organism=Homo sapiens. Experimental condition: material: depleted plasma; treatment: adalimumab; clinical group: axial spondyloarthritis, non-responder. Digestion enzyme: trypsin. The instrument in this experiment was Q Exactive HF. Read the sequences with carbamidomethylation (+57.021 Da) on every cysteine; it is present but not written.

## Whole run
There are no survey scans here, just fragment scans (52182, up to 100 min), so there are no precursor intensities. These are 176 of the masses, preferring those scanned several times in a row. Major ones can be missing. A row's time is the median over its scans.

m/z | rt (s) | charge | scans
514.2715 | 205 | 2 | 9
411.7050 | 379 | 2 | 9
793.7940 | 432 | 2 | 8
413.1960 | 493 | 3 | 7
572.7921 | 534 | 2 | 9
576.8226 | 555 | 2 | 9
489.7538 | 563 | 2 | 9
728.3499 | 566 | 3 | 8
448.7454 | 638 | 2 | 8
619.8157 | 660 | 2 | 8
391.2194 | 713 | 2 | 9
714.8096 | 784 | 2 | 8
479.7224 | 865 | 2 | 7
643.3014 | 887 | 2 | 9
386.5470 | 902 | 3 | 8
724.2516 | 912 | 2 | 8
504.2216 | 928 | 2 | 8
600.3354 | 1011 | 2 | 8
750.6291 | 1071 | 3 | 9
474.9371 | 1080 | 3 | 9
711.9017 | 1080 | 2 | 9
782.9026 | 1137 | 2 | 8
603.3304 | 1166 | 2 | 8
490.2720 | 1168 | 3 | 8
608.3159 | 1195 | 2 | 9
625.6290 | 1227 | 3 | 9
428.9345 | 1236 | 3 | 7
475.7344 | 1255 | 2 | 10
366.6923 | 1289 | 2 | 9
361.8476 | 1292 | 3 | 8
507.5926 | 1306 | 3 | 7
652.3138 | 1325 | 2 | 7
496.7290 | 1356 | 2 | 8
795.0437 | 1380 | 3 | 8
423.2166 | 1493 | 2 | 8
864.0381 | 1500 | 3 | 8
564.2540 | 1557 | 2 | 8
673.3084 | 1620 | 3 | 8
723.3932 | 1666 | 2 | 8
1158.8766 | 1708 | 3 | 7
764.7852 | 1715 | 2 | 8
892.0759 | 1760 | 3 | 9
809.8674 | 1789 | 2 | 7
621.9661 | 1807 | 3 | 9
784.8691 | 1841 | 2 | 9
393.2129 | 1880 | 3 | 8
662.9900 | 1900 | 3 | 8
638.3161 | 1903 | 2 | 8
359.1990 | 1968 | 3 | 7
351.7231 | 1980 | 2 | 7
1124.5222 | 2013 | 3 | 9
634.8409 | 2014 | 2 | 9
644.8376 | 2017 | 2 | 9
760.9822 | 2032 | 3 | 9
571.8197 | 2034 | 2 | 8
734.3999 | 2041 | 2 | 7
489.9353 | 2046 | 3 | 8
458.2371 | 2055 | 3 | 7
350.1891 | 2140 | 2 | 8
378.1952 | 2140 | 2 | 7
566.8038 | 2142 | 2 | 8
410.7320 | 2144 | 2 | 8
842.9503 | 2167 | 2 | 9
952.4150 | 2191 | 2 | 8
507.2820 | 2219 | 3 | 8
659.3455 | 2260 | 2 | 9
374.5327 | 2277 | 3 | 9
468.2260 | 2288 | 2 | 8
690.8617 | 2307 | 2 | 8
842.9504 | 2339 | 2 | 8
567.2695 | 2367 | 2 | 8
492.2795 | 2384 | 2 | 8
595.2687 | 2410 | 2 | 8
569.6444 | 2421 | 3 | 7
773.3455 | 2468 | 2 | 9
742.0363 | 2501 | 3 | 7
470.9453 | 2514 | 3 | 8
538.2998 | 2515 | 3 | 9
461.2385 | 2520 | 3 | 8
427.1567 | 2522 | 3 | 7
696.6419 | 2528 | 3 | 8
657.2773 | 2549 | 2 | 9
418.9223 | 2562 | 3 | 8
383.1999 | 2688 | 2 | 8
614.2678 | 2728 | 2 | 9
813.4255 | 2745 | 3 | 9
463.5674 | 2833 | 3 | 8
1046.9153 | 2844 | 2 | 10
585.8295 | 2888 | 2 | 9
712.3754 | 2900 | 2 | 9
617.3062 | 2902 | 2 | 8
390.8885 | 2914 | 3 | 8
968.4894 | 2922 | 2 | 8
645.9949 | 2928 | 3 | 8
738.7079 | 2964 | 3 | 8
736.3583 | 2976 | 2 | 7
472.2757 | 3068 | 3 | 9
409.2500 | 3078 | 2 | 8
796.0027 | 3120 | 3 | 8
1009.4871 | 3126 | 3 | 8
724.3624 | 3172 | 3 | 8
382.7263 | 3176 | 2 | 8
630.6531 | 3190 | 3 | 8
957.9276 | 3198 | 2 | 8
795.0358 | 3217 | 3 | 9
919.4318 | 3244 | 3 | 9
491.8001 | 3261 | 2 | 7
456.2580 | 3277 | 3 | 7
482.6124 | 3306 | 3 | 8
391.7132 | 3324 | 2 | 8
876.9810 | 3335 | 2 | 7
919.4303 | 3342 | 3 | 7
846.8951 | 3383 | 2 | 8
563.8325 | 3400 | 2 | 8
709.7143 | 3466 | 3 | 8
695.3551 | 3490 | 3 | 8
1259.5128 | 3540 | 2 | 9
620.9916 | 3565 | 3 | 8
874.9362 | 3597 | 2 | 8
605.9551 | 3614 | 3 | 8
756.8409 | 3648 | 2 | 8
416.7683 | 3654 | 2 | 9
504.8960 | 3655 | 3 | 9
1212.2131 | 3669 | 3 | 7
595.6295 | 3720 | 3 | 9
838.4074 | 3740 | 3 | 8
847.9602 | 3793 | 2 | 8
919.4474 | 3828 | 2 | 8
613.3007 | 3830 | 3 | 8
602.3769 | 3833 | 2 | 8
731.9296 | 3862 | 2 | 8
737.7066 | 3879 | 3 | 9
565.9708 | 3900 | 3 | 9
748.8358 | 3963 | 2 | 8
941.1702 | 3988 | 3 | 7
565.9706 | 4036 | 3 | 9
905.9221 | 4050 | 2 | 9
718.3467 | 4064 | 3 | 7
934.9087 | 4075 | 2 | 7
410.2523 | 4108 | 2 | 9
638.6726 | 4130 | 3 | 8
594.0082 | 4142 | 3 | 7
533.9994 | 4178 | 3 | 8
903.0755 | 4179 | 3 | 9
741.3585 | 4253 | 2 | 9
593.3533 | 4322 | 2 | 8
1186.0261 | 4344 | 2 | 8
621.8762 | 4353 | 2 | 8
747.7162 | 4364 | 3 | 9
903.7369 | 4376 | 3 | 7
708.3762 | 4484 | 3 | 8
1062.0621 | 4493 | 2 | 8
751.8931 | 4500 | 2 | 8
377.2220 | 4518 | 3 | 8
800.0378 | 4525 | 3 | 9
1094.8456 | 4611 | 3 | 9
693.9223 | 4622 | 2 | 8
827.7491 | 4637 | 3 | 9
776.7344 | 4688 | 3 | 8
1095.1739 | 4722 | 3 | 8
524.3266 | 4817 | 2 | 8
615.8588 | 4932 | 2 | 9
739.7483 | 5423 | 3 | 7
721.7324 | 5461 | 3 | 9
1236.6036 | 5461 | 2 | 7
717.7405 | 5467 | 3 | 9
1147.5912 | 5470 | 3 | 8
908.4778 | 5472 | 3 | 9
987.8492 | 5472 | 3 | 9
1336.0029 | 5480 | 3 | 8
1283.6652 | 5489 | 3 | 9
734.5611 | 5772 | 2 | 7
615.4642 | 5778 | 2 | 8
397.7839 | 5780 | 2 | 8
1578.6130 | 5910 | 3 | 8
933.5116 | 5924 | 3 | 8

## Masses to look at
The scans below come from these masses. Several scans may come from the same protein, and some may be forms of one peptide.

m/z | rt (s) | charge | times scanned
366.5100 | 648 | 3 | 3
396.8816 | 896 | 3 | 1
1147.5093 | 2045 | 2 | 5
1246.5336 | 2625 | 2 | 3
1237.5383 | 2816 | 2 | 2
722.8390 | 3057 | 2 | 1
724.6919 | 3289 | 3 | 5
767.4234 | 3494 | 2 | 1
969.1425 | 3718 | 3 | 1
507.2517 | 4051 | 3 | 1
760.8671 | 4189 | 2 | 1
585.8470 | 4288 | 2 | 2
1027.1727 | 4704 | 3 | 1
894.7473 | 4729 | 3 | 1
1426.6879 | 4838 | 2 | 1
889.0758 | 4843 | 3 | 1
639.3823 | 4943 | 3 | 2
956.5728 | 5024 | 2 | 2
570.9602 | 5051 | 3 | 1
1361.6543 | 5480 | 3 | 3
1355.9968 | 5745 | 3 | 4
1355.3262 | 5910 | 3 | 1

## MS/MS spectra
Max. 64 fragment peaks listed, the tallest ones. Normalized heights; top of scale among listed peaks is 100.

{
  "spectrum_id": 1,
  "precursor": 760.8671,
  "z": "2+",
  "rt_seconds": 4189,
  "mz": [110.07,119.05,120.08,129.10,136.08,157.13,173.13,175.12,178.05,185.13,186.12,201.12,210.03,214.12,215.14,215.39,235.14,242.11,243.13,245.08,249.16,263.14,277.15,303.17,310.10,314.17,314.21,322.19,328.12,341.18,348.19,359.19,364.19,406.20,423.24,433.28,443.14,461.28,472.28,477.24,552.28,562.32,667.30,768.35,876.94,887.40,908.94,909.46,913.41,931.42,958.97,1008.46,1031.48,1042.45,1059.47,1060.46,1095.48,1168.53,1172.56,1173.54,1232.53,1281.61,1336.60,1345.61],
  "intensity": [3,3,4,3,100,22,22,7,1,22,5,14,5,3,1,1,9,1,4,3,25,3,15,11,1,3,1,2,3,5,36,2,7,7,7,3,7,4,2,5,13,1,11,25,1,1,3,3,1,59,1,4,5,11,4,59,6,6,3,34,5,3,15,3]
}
Peak labels:
| m/z | ion |
|---|---|
| 175.12 | y1 |
| 322.19 | y2 |
| 423.24 | y3 |
| 552.28 | y4 |
| 667.30 | y5 |
| 768.35 | y6 |
| 931.42 | y7 |
| 1060.46 | y8 |
| 1173.54 | y9 |
| 1336.60 | y10 |
| 185.13 | b2 |
| 348.19 | b3 |
| 461.28 | b4 |
| 913.41 | y7-H2O |
| 1042.45 | y8-H2O |
| 157.13 | a2 |
| 433.28 | a4 |
| 215.14 | int. LQ[Deamidated]-CO |
| 243.13 | int. LQ[Deamidated] |
| 245.08 | int. DE |
| 249.16 | int. LY-CO |
| 277.15 | int. LY |
| 406.20 | int. YLQ[Deamidated] |
| 120.08 | immonium F |
| 136.08 | immonium Y |
Proposed peptide: ALYLQ[Deamidated]YTDETFR - 0.99

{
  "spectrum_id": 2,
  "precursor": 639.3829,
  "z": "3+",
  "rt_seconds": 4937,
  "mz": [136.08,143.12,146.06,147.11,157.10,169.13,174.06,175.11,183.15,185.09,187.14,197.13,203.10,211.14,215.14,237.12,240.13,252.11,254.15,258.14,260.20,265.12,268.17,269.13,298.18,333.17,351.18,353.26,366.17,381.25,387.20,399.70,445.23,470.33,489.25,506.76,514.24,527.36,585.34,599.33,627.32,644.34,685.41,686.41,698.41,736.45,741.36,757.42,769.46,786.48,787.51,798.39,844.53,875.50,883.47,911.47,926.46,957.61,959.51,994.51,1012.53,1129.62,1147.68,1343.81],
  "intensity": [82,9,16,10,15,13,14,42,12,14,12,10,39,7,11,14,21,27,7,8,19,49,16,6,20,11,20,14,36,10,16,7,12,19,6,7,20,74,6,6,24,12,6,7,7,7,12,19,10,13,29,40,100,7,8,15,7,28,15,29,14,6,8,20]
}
Peak labels:
| m/z | ion |
|---|---|
| 147.11 | y1 |
| 260.20 | y2 |
| 187.14 | y3²⁺ |
| 470.33 | y4 |
| 527.36 | y5 |
| 787.51 | y7 |
| 844.53 | y8 |
| 957.61 | y9 |
| 1147.68 | y10 |
| 1343.81 | y12 |
| 736.45 | y13²⁺ |
| 203.10 | b2 |
| 445.23 | b4 |
| 959.51 | b8 |
| 1129.62 | b10 |
| 185.09 | b2-H2O |
| 298.18 | b3-H2O |
| 175.11 | a2 |
| 169.13 | int. PV-CO |
| 183.15 | int. PI-CO |
| 197.13 | int. PV |
| 211.14 | int. PI |
| 215.14 | int. TI |
| 240.13 | int. EK-H2O |
| 258.14 | int. EK |
| 268.17 | int. LGP |
| 381.25 | int. LGPI |
| 387.20 | int. PVW[Trp->Kynurenin] |
Proposed peptide: TTIEKPVW[Trp->Kynurenin]LGFLGPIIK - 0.90

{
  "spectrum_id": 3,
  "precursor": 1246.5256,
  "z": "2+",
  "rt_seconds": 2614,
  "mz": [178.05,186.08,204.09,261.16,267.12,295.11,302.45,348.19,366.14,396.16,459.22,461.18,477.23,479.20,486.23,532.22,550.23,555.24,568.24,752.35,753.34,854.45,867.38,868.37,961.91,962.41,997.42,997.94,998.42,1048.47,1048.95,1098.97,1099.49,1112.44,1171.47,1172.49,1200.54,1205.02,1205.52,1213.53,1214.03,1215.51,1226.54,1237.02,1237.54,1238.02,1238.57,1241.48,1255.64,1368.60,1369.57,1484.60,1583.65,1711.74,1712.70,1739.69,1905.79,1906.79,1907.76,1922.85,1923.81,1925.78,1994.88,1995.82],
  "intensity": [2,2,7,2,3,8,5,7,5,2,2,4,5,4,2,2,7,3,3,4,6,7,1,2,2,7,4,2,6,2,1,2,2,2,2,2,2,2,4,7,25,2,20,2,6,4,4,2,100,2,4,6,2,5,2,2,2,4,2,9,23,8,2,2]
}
Peak labels:
| m/z | ion |
|---|---|
| 261.16 | y2 |
| 348.19 | y3 |
| 477.23 | y4 |
| 753.34 | y6 |
| 868.37 | y7 |
| 997.42 | y8 |
| 1112.44 | y9 |
| 1241.48 | y10 |
| 1369.57 | y11 |
| 1484.60 | y12 |
| 1583.65 | y13 |
| 1711.74 | y14 |
| 1923.81 | y16 |
| 962.41 | y16²⁺ |
| 1994.88 | y17 |
| 997.94 | y17²⁺ |
| 1048.47 | y18²⁺ |
| 1098.97 | y19²⁺ |
| 1172.49 | y20²⁺ |
| 295.11 | b2 |
| 396.16 | b3 |
| 568.24 | b5 |
| 459.22 | y4-H2O |
| 1905.79 | y16-H2O |
| 1906.79 | y16-NH3 |
| 479.20 | b4-H2O |
| 550.23 | b5-H2O |
| 267.12 | a2 |
| 1214.03 | precursor-CH4SO²⁺ |
| 1237.02 | precursor-H2O²⁺ |
| 555.24 | int. PDQVD |
| 998.42 | y8 13C |
Proposed peptide: M[Oxidation]FTTAPDQVDKEDEDFQ[Deamidated]ESNK isolated at M+1 - 0.90

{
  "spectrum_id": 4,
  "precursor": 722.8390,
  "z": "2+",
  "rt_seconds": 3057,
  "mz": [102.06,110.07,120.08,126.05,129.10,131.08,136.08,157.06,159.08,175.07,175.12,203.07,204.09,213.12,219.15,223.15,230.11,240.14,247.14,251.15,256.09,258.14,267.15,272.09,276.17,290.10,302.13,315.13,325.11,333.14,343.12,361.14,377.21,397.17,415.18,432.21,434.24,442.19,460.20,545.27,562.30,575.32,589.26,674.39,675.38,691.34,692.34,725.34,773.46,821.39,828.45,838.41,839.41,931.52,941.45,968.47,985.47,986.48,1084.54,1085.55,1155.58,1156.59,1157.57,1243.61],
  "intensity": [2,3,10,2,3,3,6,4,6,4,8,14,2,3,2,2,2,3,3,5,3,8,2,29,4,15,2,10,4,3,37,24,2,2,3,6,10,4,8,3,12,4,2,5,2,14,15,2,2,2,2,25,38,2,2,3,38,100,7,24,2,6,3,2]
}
Peak labels:
| m/z | ion |
|---|---|
| 175.12 | y1 |
| 276.17 | y2 |
| 377.21 | y3 |
| 434.24 | y4 |
| 562.30 | y5 |
| 691.34 | y6 |
| 838.41 | y7 |
| 985.47 | y8 |
| 1084.54 | y9 |
| 1155.58 | y10 |
| 203.07 | b2 |
| 290.10 | b3 |
| 361.14 | b4 |
| 460.20 | b5 |
| 545.27 | y5-NH3 |
| 821.39 | y7-NH3 |
| 272.09 | b3-H2O |
| 343.12 | b4-H2O |
| 442.19 | b5-H2O |
| 589.26 | b6-H2O |
| 175.07 | a2 |
| 333.14 | a4 |
| 432.21 | a5 |
| 131.08 | int. SA-CO |
| 159.08 | int. SA |
| 219.15 | int. VF-CO |
| 240.14 | int. SAV-H2O |
| 247.14 | int. VF |
| 258.14 | int. SAV |
| 315.13 | int. EQG |
| 102.06 | immonium E |
| 120.08 | immonium F |
Proposed peptide: SDSAVFFEQGTTR - 0.99

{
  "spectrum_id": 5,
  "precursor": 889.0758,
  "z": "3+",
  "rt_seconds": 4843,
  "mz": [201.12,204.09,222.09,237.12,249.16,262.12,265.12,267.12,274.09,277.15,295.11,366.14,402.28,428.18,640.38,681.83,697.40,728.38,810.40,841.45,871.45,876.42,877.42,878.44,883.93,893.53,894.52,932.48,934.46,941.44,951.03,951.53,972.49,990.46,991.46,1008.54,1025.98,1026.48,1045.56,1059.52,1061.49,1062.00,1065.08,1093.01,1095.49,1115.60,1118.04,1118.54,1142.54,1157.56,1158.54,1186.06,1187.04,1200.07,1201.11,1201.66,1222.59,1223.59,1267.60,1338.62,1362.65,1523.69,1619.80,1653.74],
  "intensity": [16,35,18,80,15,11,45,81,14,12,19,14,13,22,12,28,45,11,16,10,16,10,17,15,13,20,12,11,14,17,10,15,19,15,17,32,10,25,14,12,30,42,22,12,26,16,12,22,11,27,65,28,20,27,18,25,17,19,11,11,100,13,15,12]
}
Peak labels:
| m/z | ion |
|---|---|
| 402.28 | y3 |
| 877.42 | y7 |
| 1095.49 | y9 |
| 1362.65 | y12 |
| 681.83 | y12²⁺ |
| 1619.80 | y15 |
| 810.40 | y15²⁺ |
| 883.93 | y16²⁺ |
| 934.46 | y17²⁺ |
| 1093.01 | y20²⁺ |
| 1142.54 | y21²⁺ |
| 1186.06 | y22²⁺ |
| 1267.60 | y23²⁺ |
| 295.11 | b2 |
| 267.12 | a2 |
Proposed peptide: MYSVN[Ammonia-loss]GYTFGSLPGLSMCAEDRVK - 0.40; something else - 0.60

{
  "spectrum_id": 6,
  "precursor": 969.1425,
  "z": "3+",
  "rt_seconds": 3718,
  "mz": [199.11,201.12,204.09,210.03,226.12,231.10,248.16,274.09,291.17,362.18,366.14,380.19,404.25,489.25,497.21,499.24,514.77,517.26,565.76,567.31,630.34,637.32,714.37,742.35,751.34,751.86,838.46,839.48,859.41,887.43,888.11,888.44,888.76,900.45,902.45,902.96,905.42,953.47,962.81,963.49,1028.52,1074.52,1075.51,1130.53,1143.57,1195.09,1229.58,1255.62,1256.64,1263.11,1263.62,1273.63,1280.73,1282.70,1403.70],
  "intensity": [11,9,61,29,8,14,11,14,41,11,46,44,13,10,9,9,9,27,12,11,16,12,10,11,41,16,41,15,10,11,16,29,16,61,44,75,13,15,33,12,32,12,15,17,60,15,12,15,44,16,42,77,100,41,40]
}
Peak labels:
| m/z | ion |
|---|---|
| 291.17 | y3 |
| 404.25 | y4 |
| 567.31 | y5 |
| 900.45 | y8 |
| 1028.52 | y9 |
| 514.77 | y9²⁺ |
| 1143.57 | y10 |
| 1256.64 | y11 |
| 1403.70 | y12 |
| 888.44 | y16²⁺ |
| 1074.52 | y19²⁺ |
| 1195.09 | y21²⁺ |
| 1263.62 | y22²⁺ |
| 380.19 | b3 |
| 517.26 | b4 |
| 630.34 | b5 |
| 887.43 | b7 |
| 1130.53 | b9 |
| 565.76 | b9²⁺ |
| 1229.58 | b10 |
| 751.86 | b13²⁺ |
| 362.18 | b3-H2O |
| 499.24 | b4-H2O |
| 489.25 | a4 |
Proposed peptide: ELHHLQEQN[Deamidated]VSN[Deamidated]AFLDKGEFYIGSK - 0.55; ELHHLQEQ[Deamidated]NVSN[Deamidated]AFLDKGEFYIGSK - 0.20; ELHHLQEQ[Deamidated]NVSNAFLDKGEFYIGSK isolated at M+1 - 0.20

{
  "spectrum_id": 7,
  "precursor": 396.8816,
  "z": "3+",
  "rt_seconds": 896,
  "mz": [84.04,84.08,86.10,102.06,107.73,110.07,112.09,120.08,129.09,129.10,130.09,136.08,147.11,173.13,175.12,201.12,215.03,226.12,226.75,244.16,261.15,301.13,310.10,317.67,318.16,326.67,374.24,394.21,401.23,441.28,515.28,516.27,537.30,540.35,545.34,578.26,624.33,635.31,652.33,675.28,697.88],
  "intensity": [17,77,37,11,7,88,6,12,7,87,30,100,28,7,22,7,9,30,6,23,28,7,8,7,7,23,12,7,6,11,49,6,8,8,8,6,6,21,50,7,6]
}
Peak labels:
| m/z | ion |
|---|---|
| 147.11 | y1 |
| 261.15 | y2 |
| 374.24 | y3 |
| 537.30 | y4 |
| 401.23 | b3 |
| 515.28 | b4 |
| 652.33 | b5 |
| 326.67 | b5²⁺ |
| 129.10 | y1-H2O |
| 130.09 | y1-NH3 |
| 635.31 | b5-NH3 |
| 317.67 | b5-H2O²⁺ |
| 318.16 | b5-NH3²⁺ |
| 624.33 | a5 |
| 301.13 | int. HY |
| 84.08 | immonium K-NH3 |
| 86.10 | immonium L/I |
| 110.07 | immonium H |
| 112.09 | immonium R-NH3 |
| 136.08 | immonium Y |
Proposed peptide: RLMNHYINK - 0.99

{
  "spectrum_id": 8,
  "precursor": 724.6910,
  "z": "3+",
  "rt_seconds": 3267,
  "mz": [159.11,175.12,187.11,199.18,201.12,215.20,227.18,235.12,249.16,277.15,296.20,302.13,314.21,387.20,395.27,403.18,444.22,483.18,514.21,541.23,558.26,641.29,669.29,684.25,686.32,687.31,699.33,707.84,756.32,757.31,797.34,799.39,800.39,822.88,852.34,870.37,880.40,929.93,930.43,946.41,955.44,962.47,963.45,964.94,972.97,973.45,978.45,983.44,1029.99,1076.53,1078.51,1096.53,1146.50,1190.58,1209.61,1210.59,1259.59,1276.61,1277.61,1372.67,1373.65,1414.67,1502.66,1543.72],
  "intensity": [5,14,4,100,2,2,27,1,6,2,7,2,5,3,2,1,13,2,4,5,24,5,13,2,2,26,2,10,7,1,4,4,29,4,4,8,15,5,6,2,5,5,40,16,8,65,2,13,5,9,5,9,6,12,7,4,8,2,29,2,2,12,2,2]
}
Peak labels:
| m/z | ion |
|---|---|
| 175.12 | y1 |
| 387.20 | y3 |
| 444.22 | y4 |
| 558.26 | y5 |
| 687.31 | y6 |
| 800.39 | y7 |
| 963.45 | y8 |
| 1076.53 | y9 |
| 1190.58 | y10 |
| 1277.61 | y11 |
| 1414.67 | y12 |
| 707.84 | y12²⁺ |
| 1543.72 | y13 |
| 822.88 | y14²⁺ |
| 880.40 | y15²⁺ |
| 929.93 | y16²⁺ |
| 973.45 | y17²⁺ |
| 1029.99 | y18²⁺ |
| 227.18 | b2 |
| 314.21 | b3 |
| 1096.53 | b10 |
| 1209.61 | b11 |
| 1372.67 | b12 |
| 541.23 | y5-NH3 |
| 1259.59 | y11-H2O |
| 964.94 | y17-NH3²⁺ |
| 296.20 | b3-H2O |
| 395.27 | b4-H2O |
| 1078.51 | b10-H2O |
| 799.39 | b14-NH3²⁺ |
| 199.18 | a2 |
| 159.11 | int. SV-CO |
| 187.11 | int. SV |
| 201.12 | int. IS |
| 249.16 | int. IY-CO |
| 277.15 | int. IY |
| 302.13 | int. SVD |
| 403.18 | int. SVDT |
| 930.43 | y16²⁺ 13C |
Proposed peptide: LISVDTEHSNIYLQ[Deamidated]NGPDR - 0.98

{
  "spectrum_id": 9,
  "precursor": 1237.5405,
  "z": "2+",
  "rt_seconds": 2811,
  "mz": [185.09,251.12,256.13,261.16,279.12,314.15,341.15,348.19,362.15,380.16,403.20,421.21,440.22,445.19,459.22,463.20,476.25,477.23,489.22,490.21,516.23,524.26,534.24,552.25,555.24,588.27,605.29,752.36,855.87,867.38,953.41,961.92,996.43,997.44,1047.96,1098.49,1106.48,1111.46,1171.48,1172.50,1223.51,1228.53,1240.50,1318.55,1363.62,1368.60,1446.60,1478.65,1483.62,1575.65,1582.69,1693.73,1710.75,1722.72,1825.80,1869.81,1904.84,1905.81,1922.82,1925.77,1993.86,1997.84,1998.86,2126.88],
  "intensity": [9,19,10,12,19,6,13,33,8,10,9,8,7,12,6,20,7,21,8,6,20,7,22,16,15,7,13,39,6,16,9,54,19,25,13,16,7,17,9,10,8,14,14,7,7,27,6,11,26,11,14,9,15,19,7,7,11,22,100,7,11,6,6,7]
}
Peak labels:
| m/z | ion |
|---|---|
| 261.16 | y2 |
| 348.19 | y3 |
| 477.23 | y4 |
| 605.29 | y5 |
| 752.36 | y6 |
| 867.38 | y7 |
| 996.43 | y8 |
| 1111.46 | y9 |
| 1240.50 | y10 |
| 1368.60 | y11 |
| 1483.62 | y12 |
| 1582.69 | y13 |
| 1710.75 | y14 |
| 855.87 | y14²⁺ |
| 1922.82 | y16 |
| 961.92 | y16²⁺ |
| 1993.86 | y17 |
| 997.44 | y17²⁺ |
| 1047.96 | y18²⁺ |
| 1098.49 | y19²⁺ |
| 279.12 | b2 |
| 380.16 | b3 |
| 552.25 | b5 |
| 1106.48 | b10 |
| 1363.62 | b12 |
| 1478.65 | b13 |
| 1722.72 | b15 |
| 1869.81 | b16 |
| 1997.84 | b17 |
| 2126.88 | b18 |
| 459.22 | y4-H2O |
| 588.27 | y5-NH3 |
| 1693.73 | y14-NH3 |
| 1904.84 | y16-H2O |
| 1905.81 | y16-NH3 |
| 953.41 | y16-NH3²⁺ |
| 362.15 | b3-H2O |
| 463.20 | b4-H2O |
| 534.24 | b5-H2O |
| 251.12 | a2 |
| 524.26 | a5 |
| 1228.53 | precursor-H2O²⁺ |
| 341.15 | int. PDQ |
| 421.21 | int. FTTA |
| 440.22 | int. PDQV |
| 555.24 | int. PDQVD |
Proposed peptide: MFTTAPDQVDKEDEDFQESNK - 0.99

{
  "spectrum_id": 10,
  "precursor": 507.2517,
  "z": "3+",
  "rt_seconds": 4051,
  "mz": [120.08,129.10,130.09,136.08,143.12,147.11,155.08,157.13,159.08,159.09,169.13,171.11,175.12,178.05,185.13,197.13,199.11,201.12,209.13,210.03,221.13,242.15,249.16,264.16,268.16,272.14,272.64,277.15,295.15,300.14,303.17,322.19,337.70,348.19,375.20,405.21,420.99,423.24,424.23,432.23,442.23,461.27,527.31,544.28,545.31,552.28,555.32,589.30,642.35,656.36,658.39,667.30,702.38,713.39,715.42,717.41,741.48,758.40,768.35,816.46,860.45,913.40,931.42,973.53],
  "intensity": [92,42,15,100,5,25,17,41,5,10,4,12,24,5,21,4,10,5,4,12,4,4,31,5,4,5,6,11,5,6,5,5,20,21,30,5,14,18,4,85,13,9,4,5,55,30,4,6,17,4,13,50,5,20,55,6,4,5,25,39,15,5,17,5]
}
Against scan 1, the neutral mass is about 0.99 Da lighter. Shared peaks include that scan's b4, y1, y2, y3, y4, y5, y6 and y7.
Peak labels:
| m/z | ion |
|---|---|
| 175.12 | y1 |
| 322.19 | y2 |
| 423.24 | y3 |
| 552.28 | y4 |
| 667.30 | y5 |
| 768.35 | y6 |
| 931.42 | y7 |
| 185.13 | b2 |
| 348.19 | b3 |
| 461.27 | b4 |
| 913.40 | y7-H2O |
| 157.13 | a2 |
| 405.21 | int. YLQ |
| 120.08 | immonium F |
| 136.08 | immonium Y |
Proposed peptide: ALYLQYTDETFR - 0.99

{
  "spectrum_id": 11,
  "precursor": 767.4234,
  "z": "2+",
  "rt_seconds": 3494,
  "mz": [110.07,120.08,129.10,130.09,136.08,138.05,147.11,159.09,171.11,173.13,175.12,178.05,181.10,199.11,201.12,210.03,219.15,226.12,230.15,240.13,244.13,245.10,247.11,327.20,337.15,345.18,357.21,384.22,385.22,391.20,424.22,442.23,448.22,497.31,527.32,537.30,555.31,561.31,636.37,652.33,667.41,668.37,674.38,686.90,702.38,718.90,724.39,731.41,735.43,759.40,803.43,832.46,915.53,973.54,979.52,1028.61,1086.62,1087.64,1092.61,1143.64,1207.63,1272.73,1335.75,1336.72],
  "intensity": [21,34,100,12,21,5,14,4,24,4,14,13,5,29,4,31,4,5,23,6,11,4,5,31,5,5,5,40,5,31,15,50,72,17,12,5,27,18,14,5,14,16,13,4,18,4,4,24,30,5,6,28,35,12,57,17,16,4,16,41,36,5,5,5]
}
Peak labels:
| m/z | ion |
|---|---|
| 147.11 | y1 |
| 391.20 | y3 |
| 448.22 | y4 |
| 561.31 | y5 |
| 674.38 | y6 |
| 731.41 | y7 |
| 832.46 | y8 |
| 979.52 | y9 |
| 1092.61 | y10 |
| 1207.63 | y11 |
| 1335.75 | y12 |
| 668.37 | y12²⁺ |
| 718.90 | y13²⁺ |
| 199.11 | b2 |
| 327.20 | b3 |
| 442.23 | b4 |
| 555.31 | b5 |
| 702.38 | b6 |
| 803.43 | b7 |
| 973.54 | b9 |
| 1086.62 | b10 |
| 1143.64 | b11 |
| 129.10 | y1-H2O |
| 130.09 | y1-NH3 |
| 230.15 | y2-CH4SO |
| 384.22 | y4-CH4SO |
| 497.31 | y5-CH4SO |
| 667.41 | y7-CH4SO |
| 915.53 | y9-CH4SO |
| 1028.61 | y10-CH4SO |
| 636.37 | y12-CH4SO²⁺ |
| 686.90 | y13-CH4SO²⁺ |
| 181.10 | b2-H2O |
| 424.22 | b4-H2O |
| 537.30 | b5-H2O |
| 171.11 | a2 |
| 527.32 | a5 |
| 244.13 | int. KD |
| 245.10 | int. PM[Oxidation] |
| 345.18 | int. TKD |
| 120.08 | immonium F |
Proposed peptide: PTKDIFTGLIGPM[Oxidation]K - 0.95

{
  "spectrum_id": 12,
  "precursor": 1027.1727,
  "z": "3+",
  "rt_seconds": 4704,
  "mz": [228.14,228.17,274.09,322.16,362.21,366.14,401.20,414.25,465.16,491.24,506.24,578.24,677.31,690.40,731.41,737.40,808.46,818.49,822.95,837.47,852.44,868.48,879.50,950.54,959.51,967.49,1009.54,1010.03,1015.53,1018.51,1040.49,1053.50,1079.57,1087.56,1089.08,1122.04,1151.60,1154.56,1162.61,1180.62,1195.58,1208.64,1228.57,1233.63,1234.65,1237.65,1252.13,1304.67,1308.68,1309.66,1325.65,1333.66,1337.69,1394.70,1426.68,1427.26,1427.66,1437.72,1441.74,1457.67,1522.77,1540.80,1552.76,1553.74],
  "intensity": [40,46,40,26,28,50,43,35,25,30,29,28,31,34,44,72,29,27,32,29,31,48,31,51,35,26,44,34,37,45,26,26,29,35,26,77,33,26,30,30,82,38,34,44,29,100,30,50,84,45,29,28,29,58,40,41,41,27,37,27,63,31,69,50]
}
Peak labels:
| m/z | ion |
|---|---|
| 362.21 | y3 |
| 731.41 | y7 |
| 868.48 | y8 |
| 1015.53 | y9 |
| 1162.61 | y10 |
| 1233.63 | y11 |
| 1304.67 | y12 |
| 1441.74 | y13 |
| 1540.80 | y14 |
| 1122.04 | y21²⁺ |
| 1195.58 | y22²⁺ |
| 1252.13 | y23²⁺ |
| 1333.66 | y24²⁺ |
| 1426.68 | y25²⁺ |
| 228.17 | b2 |
| 414.25 | b3 |
| 690.40 | b5 |
| 837.47 | b6 |
| 1325.65 | b11 |
| 1522.77 | y14-H2O |
Proposed peptide: VKWYLFGMGNEVDVHAAFFHGQALTNK - 0.90

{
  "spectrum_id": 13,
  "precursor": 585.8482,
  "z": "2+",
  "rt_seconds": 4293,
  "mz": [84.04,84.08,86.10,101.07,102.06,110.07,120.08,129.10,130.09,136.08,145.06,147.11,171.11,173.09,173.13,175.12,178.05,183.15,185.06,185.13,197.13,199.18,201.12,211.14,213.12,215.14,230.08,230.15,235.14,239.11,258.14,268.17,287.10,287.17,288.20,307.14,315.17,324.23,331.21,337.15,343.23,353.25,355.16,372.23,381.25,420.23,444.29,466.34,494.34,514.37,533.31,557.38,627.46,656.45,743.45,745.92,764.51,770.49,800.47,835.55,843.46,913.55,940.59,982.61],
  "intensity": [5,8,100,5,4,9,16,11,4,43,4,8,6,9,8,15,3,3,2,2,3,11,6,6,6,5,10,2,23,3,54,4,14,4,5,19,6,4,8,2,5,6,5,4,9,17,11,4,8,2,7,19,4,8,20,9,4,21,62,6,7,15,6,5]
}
Peak labels:
| m/z | ion |
|---|---|
| 147.11 | y1 |
| 307.14 | y2 |
| 420.23 | y3 |
| 533.31 | y4 |
| 743.45 | y6 |
| 372.23 | y6²⁺ |
| 800.47 | y7 |
| 913.55 | y8 |
| 145.06 | b2 |
| 258.14 | b3 |
| 129.10 | y1-H2O |
| 130.09 | y1-NH3 |
| 230.15 | a3 |
| 171.11 | int. GL |
| 183.15 | int. PL-CO |
| 211.14 | int. PL |
| 268.17 | int. IGP |
| 324.23 | int. PLI |
| 381.25 | int. LIGP |
| 84.08 | immonium K-NH3 |
| 86.10 | immonium L/I |
Proposed peptide: SGLIGPLIICK - 0.50; SGLIGPLLICK - 0.50
The sequence fits with Ile and with Leu.

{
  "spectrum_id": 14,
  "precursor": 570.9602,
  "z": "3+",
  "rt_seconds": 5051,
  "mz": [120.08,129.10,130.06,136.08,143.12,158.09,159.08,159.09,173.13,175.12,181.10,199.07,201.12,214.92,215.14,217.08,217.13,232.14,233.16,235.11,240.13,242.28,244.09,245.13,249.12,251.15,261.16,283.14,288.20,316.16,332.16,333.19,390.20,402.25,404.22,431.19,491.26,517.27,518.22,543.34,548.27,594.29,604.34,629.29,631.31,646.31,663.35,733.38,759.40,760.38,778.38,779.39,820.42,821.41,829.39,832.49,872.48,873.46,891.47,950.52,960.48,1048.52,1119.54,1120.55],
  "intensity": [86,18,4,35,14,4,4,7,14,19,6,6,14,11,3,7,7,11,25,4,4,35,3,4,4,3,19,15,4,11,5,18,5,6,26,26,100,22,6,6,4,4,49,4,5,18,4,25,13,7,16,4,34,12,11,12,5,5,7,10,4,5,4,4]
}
Peak labels:
| m/z | ion |
|---|---|
| 175.12 | y1 |
| 232.14 | y2 |
| 333.19 | y3 |
| 404.22 | y4 |
| 491.26 | y5 |
| 604.34 | y6 |
| 733.38 | y7 |
| 820.42 | y8 |
| 1048.52 | y10 |
| 1119.54 | y11 |
| 261.16 | b2 |
| 663.35 | b6 |
| 778.38 | b7 |
| 891.47 | b8 |
| 158.09 | y1-NH3 |
| 316.16 | y3-NH3 |
| 960.48 | b9-H2O |
| 233.16 | a2 |
| 159.08 | int. SA |
| 173.13 | int. LS-CO |
| 199.07 | int. SE-H2O |
| 201.12 | int. LS |
| 217.08 | int. SE |
| 217.13 | int. PF-CO |
| 235.11 | int. FS |
| 245.13 | int. PF |
| 332.16 | int. FSP |
| 431.19 | int. PFAD |
| 631.31 | int. PFADLS |
| 120.08 | immonium F |
| 1120.55 | y11 13C |
Proposed peptide: IFSPFADLSELSATGR - 0.99

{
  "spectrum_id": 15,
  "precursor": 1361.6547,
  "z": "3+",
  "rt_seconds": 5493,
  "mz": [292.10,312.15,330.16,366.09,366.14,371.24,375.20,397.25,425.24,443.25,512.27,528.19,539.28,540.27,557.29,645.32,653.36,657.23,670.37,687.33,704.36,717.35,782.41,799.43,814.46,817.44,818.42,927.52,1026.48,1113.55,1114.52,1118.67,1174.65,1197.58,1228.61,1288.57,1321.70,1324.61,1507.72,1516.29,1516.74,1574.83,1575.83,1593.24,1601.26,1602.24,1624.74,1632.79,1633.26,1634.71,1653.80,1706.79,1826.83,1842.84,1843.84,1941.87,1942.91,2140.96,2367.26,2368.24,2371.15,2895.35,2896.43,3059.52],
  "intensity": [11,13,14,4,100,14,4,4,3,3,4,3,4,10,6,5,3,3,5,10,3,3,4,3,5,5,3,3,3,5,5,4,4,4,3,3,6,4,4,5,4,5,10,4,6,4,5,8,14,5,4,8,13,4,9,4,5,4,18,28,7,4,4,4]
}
Peak labels:
| m/z | ion |
|---|---|
| 397.25 | y3 |
| 1113.55 | y9 |
| 1826.83 | y15 |
| 1941.87 | y16 |
| 2140.96 | y18 |
| 1633.26 | y28²⁺ |
| 1706.79 | y29²⁺ |
| 330.16 | b3 |
| 443.25 | b4 |
| 557.29 | b5 |
| 670.37 | b6 |
| 817.44 | b7 |
| 1026.48 | y17-H2O²⁺ |
| 1624.74 | y28-NH3²⁺ |
| 312.15 | b3-H2O |
| 425.24 | b4-H2O |
| 539.28 | b5-H2O |
| 540.27 | b5-NH3 |
| 653.36 | b6-NH3 |
| 799.43 | b7-H2O |
| 375.20 | int. NLF |
| 645.32 | int. PATLFD |
Proposed peptide: IDTINLFPATLFDAYM[Oxidation]VAQN[Deamidated]PGEWMLSCQNLNHLK isolated at M+1 - 0.90

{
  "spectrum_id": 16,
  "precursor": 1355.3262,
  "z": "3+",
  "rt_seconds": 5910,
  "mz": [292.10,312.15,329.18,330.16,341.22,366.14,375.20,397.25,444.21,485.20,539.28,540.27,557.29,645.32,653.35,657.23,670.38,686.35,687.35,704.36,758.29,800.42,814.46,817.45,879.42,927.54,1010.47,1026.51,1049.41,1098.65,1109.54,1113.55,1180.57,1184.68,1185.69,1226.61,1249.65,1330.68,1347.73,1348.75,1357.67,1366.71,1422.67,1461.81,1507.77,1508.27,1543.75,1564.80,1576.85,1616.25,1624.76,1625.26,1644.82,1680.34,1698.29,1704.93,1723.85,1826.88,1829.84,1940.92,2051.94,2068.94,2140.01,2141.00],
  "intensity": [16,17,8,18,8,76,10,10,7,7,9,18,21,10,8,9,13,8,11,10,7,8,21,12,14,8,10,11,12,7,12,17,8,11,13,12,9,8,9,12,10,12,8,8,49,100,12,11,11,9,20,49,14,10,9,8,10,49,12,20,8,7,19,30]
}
Peak labels: nothing assigned
Proposed peptide: unidentified

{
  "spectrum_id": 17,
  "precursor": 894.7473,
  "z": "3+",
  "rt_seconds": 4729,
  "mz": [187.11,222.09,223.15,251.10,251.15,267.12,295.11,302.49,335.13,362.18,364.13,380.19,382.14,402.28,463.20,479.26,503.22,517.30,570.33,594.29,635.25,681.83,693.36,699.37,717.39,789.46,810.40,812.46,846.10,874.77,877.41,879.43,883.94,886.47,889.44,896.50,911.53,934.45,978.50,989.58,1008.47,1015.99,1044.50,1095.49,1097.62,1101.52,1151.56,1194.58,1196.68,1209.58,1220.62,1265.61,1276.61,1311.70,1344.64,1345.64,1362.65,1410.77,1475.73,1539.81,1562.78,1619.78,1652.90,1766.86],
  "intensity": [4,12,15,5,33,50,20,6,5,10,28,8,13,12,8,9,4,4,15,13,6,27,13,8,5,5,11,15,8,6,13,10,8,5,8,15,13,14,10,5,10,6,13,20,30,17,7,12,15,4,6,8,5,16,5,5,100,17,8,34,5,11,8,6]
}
Peak labels:
| m/z | ion |
|---|---|
| 402.28 | y3 |
| 517.30 | y4 |
| 717.39 | y6 |
| 877.41 | y7 |
| 1008.47 | y8 |
| 1095.49 | y9 |
| 1265.61 | y11 |
| 1362.65 | y12 |
| 681.83 | y12²⁺ |
| 1475.73 | y13 |
| 1562.78 | y14 |
| 1619.78 | y15 |
| 810.40 | y15²⁺ |
| 1766.86 | y16 |
| 883.94 | y16²⁺ |
| 934.45 | y17²⁺ |
| 1015.99 | y18²⁺ |
| 1044.50 | y19²⁺ |
| 1101.52 | y20²⁺ |
| 1194.58 | y22²⁺ |
| 295.11 | b2 |
| 382.14 | b3 |
| 699.37 | y6-H2O |
| 1344.64 | y12-H2O |
| 1345.64 | y12-NH3 |
| 364.13 | b3-H2O |
| 463.20 | b4-H2O |
| 635.25 | b6-NH3 |
| 267.12 | a2 |
| 187.11 | int. SV |
| 251.10 | int. YS |
| 335.13 | int. NGY |
Proposed peptide: MYSVNGYTFGSLPGLSMCAEDRVK - 0.99

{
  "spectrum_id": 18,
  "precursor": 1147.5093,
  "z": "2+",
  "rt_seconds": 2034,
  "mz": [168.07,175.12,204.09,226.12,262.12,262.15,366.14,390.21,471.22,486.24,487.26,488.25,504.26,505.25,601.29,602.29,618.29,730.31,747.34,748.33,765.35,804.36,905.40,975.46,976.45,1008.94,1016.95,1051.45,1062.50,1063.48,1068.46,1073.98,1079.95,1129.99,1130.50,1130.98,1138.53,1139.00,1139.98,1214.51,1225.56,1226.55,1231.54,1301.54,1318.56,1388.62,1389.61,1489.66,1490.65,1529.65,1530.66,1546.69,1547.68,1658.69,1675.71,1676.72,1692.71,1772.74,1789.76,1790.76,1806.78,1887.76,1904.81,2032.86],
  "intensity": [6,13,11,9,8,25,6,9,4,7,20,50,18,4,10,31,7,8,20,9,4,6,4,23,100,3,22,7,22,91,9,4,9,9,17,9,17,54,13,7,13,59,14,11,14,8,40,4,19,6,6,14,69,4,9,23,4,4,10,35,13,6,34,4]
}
Peak labels:
| m/z | ion |
|---|---|
| 175.12 | y1 |
| 262.15 | y2 |
| 488.25 | y4 |
| 602.29 | y5 |
| 765.35 | y6 |
| 976.45 | y8 |
| 1063.48 | y9 |
| 1226.55 | y10 |
| 1389.61 | y11 |
| 1490.65 | y12 |
| 1547.68 | y13 |
| 1676.72 | y14 |
| 1790.76 | y15 |
| 1904.81 | y16 |
| 1073.98 | y18²⁺ |
| 262.12 | b2 |
| 390.21 | b3 |
| 504.26 | b4 |
| 618.29 | b5 |
| 747.34 | b6 |
| 804.36 | b7 |
| 905.40 | b8 |
| 1068.46 | b9 |
| 1231.54 | b10 |
| 1318.56 | b11 |
| 1529.65 | b13 |
| 1692.71 | b14 |
| 1806.78 | b15 |
| 2032.86 | b17 |
| 471.22 | y4-NH3 |
| 748.33 | y6-NH3 |
| 1530.66 | y13-NH3 |
| 1658.69 | y14-H2O |
| 1772.74 | y15-H2O |
| 1887.76 | y16-NH3 |
| 730.31 | b6-NH3 |
| 1051.45 | b9-NH3 |
| 1214.51 | b10-NH3 |
| 1301.54 | b11-NH3 |
| 1675.71 | b14-NH3 |
| 1789.76 | b15-NH3 |
| 1139.00 | precursor-NH3²⁺ |
Proposed peptide: FNKNNEGTYYSPNYNPQ[Deamidated]SR - 0.98

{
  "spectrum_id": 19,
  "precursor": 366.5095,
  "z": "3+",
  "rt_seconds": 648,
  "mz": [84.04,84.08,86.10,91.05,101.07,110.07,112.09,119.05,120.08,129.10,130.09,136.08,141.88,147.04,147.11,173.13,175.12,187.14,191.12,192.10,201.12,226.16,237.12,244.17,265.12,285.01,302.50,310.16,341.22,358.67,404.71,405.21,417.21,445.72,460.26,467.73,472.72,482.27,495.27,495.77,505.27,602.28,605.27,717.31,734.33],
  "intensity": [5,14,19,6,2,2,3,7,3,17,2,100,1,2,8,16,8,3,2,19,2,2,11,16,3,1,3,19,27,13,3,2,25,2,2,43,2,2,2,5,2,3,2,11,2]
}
Peak labels:
| m/z | ion |
|---|---|
| 175.12 | y1 |
| 310.16 | y4²⁺ |
| 417.21 | y6²⁺ |
| 467.73 | y7²⁺ |
| 265.12 | b2 |
| 602.28 | y4-NH3 |
| 717.31 | y5-NH3 |
| 237.12 | a2 |
| 173.13 | int. TV-CO |
| 201.12 | int. TV |
| 84.04 | immonium Q-NH3 |
| 101.07 | immonium Q |
| 112.09 | immonium R-NH3 |
| 136.08 | immonium Y |
Proposed peptide: YTVN[Deamidated]QCRR - 0.95

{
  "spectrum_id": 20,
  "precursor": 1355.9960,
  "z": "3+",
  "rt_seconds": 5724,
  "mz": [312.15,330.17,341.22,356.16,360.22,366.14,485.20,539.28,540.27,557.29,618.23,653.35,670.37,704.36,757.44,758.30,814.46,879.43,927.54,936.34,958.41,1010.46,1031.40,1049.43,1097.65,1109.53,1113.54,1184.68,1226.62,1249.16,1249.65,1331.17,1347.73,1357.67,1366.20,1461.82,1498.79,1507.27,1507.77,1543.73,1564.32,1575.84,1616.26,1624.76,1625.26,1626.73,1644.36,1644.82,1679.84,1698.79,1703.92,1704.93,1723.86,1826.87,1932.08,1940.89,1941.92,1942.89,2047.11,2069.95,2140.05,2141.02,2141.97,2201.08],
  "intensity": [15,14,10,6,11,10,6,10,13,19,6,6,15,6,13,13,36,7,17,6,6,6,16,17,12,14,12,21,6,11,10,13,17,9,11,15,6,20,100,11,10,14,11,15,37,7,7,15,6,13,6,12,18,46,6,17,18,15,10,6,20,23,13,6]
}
Peak labels:
| m/z | ion |
|---|---|
| 1113.54 | y9 |
| 1226.62 | y10 |
| 1357.67 | y11 |
| 1543.73 | y12 |
| 1940.89 | y16 |
| 2069.95 | y17 |
| 2141.02 | y18 |
| 1625.26 | y28²⁺ |
| 1698.79 | y29²⁺ |
| 330.17 | b3 |
| 557.29 | b5 |
| 670.37 | b6 |
| 1826.87 | b16 |
| 1616.26 | y28-H2O²⁺ |
| 312.15 | b3-H2O |
| 539.28 | b5-H2O |
| 540.27 | b5-NH3 |
| 653.35 | b6-NH3 |
| 341.22 | int. INL |
Proposed peptide: IDTINLFPATLFDAYMVAQ[Deamidated]NPGEWMLSCQNLNHLK - 0.55; IDTINLFPATLFDAYMVAQN[Deamidated]PGEWMLSCQNLNHLK - 0.35
The fragments leave the site open.

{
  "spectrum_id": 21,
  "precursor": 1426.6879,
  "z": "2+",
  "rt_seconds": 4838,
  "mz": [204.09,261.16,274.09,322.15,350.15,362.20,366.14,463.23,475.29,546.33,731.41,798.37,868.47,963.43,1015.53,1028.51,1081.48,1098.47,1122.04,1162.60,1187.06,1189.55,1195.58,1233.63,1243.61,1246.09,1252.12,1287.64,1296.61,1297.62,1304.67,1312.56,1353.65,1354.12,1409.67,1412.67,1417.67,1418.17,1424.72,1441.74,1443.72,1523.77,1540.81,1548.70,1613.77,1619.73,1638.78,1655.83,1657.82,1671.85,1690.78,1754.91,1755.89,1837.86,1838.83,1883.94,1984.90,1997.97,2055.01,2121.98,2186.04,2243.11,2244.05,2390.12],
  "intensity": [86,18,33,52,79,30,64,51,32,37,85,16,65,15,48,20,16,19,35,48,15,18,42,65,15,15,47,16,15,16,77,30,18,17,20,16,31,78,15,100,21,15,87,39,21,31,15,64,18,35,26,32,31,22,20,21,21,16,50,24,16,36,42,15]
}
Compared with scan 12, this peptide measures about 227.14 Da lighter. Shared peaks include that scan's y10, y11, y12, y13, y14, y21²⁺, y22²⁺ and y23²⁺.
Peak labels:
| m/z | ion |
|---|---|
| 261.16 | y2 |
| 362.20 | y3 |
| 475.29 | y4 |
| 546.33 | y5 |
| 731.41 | y7 |
| 868.47 | y8 |
| 1015.53 | y9 |
| 1162.60 | y10 |
| 1233.63 | y11 |
| 1304.67 | y12 |
| 1441.74 | y13 |
| 1540.81 | y14 |
| 1655.83 | y15 |
| 1754.91 | y16 |
| 1883.94 | y17 |
| 1997.97 | y18 |
| 2055.01 | y19 |
| 2186.04 | y20 |
| 1122.04 | y21²⁺ |
| 2390.12 | y22 |
| 1195.58 | y22²⁺ |
| 1252.12 | y23²⁺ |
| 350.15 | b2 |
| 463.23 | b3 |
| 798.37 | b6 |
| 1098.47 | b9 |
| 1312.56 | b11 |
| 1548.70 | b13 |
| 1619.73 | b14 |
| 1690.78 | b15 |
| 1837.86 | b16 |
| 1984.90 | b17 |
| 2121.98 | b18 |
| 1189.55 | b21²⁺ |
| 1246.09 | b22²⁺ |
| 1296.61 | b23²⁺ |
| 1353.65 | b24²⁺ |
| 1287.64 | y12-NH3 |
| 1424.72 | y13-NH3 |
| 1523.77 | y14-NH3 |
| 1187.06 | y22-NH3²⁺ |
| 1243.61 | y23-NH3²⁺ |
| 1081.48 | b19-NH3²⁺ |
| 322.15 | a2 |
| 1417.67 | precursor-H2O²⁺ |
| 1418.17 | precursor-NH3²⁺ |
Proposed peptide: WYLFGMGNEVDVHAAFFHGQALTNK - 0.99

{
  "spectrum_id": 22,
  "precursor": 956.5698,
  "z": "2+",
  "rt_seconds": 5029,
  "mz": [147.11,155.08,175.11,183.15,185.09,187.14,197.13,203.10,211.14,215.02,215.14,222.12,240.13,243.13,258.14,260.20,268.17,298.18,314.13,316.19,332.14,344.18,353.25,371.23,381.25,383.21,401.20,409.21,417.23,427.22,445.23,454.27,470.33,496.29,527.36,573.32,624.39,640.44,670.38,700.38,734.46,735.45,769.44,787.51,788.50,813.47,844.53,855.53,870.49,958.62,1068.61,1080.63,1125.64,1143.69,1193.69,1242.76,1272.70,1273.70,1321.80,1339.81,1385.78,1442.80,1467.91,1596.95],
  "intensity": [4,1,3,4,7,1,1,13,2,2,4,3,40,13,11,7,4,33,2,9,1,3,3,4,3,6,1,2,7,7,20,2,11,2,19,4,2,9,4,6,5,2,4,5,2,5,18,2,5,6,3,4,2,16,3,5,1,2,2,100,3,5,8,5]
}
Against scan 2, the neutral mass is about 4.00 Da lighter. The peaks in common include that scan's b2, b4, y1, y2, y4, y5, y7 and y8. Moved by the same mass, divided by the ion's charge: scan 2's b10 to 1125.64, y10 to 1143.69, y12 to 1339.81, y13²⁺ to 734.46.
Peak labels:
| m/z | ion |
|---|---|
| 147.11 | y1 |
| 260.20 | y2 |
| 470.33 | y4 |
| 527.36 | y5 |
| 640.44 | y6 |
| 787.51 | y7 |
| 844.53 | y8 |
| 1143.69 | y10 |
| 1242.76 | y11 |
| 1339.81 | y12 |
| 1467.91 | y13 |
| 734.46 | y13²⁺ |
| 1596.95 | y14 |
| 855.53 | y15²⁺ |
| 203.10 | b2 |
| 316.19 | b3 |
| 445.23 | b4 |
| 573.32 | b5 |
| 670.38 | b6 |
| 769.44 | b7 |
| 1068.61 | b9 |
| 1125.64 | b10 |
| 1272.70 | b11 |
| 1385.78 | b12 |
| 1442.80 | b13 |
| 185.09 | b2-H2O |
| 298.18 | b3-H2O |
| 427.22 | b4-H2O |
| 175.11 | a2 |
| 417.23 | a4 |
| 155.08 | int. GP |
| 183.15 | int. PI-CO |
| 187.14 | int. TI-CO |
| 197.13 | int. PV |
| 211.14 | int. PI |
| 215.14 | int. TI |
| 240.13 | int. EK-H2O |
| 243.13 | int. IE |
| 258.14 | int. EK |
| 268.17 | int. LGP |
| 344.18 | int. TIE |
| 371.23 | int. IEK |
| 381.25 | int. LGPI |
| 383.21 | int. PVW |
| 496.29 | int. PVWL |
| 700.38 | int. PVWLGF |
Proposed peptide: TTIEKPVWLGFLGPIIK - 0.99

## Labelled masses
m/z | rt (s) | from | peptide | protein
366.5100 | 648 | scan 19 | YTVN[Deamidated]QCRR | CP
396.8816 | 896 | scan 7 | RLMNHYINK | SERPINA10
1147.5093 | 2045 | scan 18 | FNKNNEGTYYSPNYNPQ[Deamidated]SR | CP
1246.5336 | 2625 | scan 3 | M[Oxidation]FTTAPDQVDKEDEDFQ[Deamidated]ESNK isolated at M+1 | CP
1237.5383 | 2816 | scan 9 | MFTTAPDQVDKEDEDFQESNK | CP
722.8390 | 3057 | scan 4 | SDSAVFFEQGTTR | CP
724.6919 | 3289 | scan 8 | LISVDTEHSNIYLQ[Deamidated]NGPDR | CP
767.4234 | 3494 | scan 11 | PTKDIFTGLIGPM[Oxidation]K | CP
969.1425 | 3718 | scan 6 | ELHHLQEQN[Deamidated]VSN[Deamidated]AFLDKGEFYIGSK (modification uncertain) | CP
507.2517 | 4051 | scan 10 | ALYLQYTDETFR | CP
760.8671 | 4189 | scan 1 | ALYLQ[Deamidated]YTDETFR | CP
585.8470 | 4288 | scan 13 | SGLIGPLIICK (I or L uncertain) | CP (or a close relative)
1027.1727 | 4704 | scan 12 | VKWYLFGMGNEVDVHAAFFHGQALTNK | CP
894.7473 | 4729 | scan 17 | MYSVNGYTFGSLPGLSMCAEDRVK | CP
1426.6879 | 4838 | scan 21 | WYLFGMGNEVDVHAAFFHGQALTNK | CP
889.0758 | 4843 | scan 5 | MYSVN[Ammonia-loss]GYTFGSLPGLSMCAEDRVK (only a guess) | CP, if the peptide is right
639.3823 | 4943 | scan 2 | TTIEKPVW[Trp->Kynurenin]LGFLGPIIK | CP
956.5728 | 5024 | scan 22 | TTIEKPVWLGFLGPIIK | CP
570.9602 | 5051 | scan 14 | IFSPFADLSELSATGR | SERPINA10
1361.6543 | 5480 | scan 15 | IDTINLFPATLFDAYM[Oxidation]VAQN[Deamidated]PGEWMLSCQNLNHLK isolated at M+1 | CP
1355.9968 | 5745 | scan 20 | IDTINLFPATLFDAYMVAQ[Deamidated]NPGEWMLSCQNLNHLK (site uncertain) | CP
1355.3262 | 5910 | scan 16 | unknown | -

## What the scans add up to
- Scans 1, 2, 3, 4, 6, 8, 9, 10, 11, 12, 13, 15, 17, 18, 19, 20, 21 and 22: 14 peptides of Ceruloplasmin (CP, P00450). These scans cover residues 44-62, 70-98, 191-201, 259-307, 311-345, 403-415, 482-500, 545-558, 599-619, 713-720 and 754-778 of its 1065 residues. 1 of the peptides could also come from a close relative. Scan 5 may belong here too.
- Scans 7 and 14: 2 peptides of Protein Z-dependent protease inhibitor (SERPINA10, Q9UK55). These scans cover residues 203-211 and 360-375 of its 444 residues.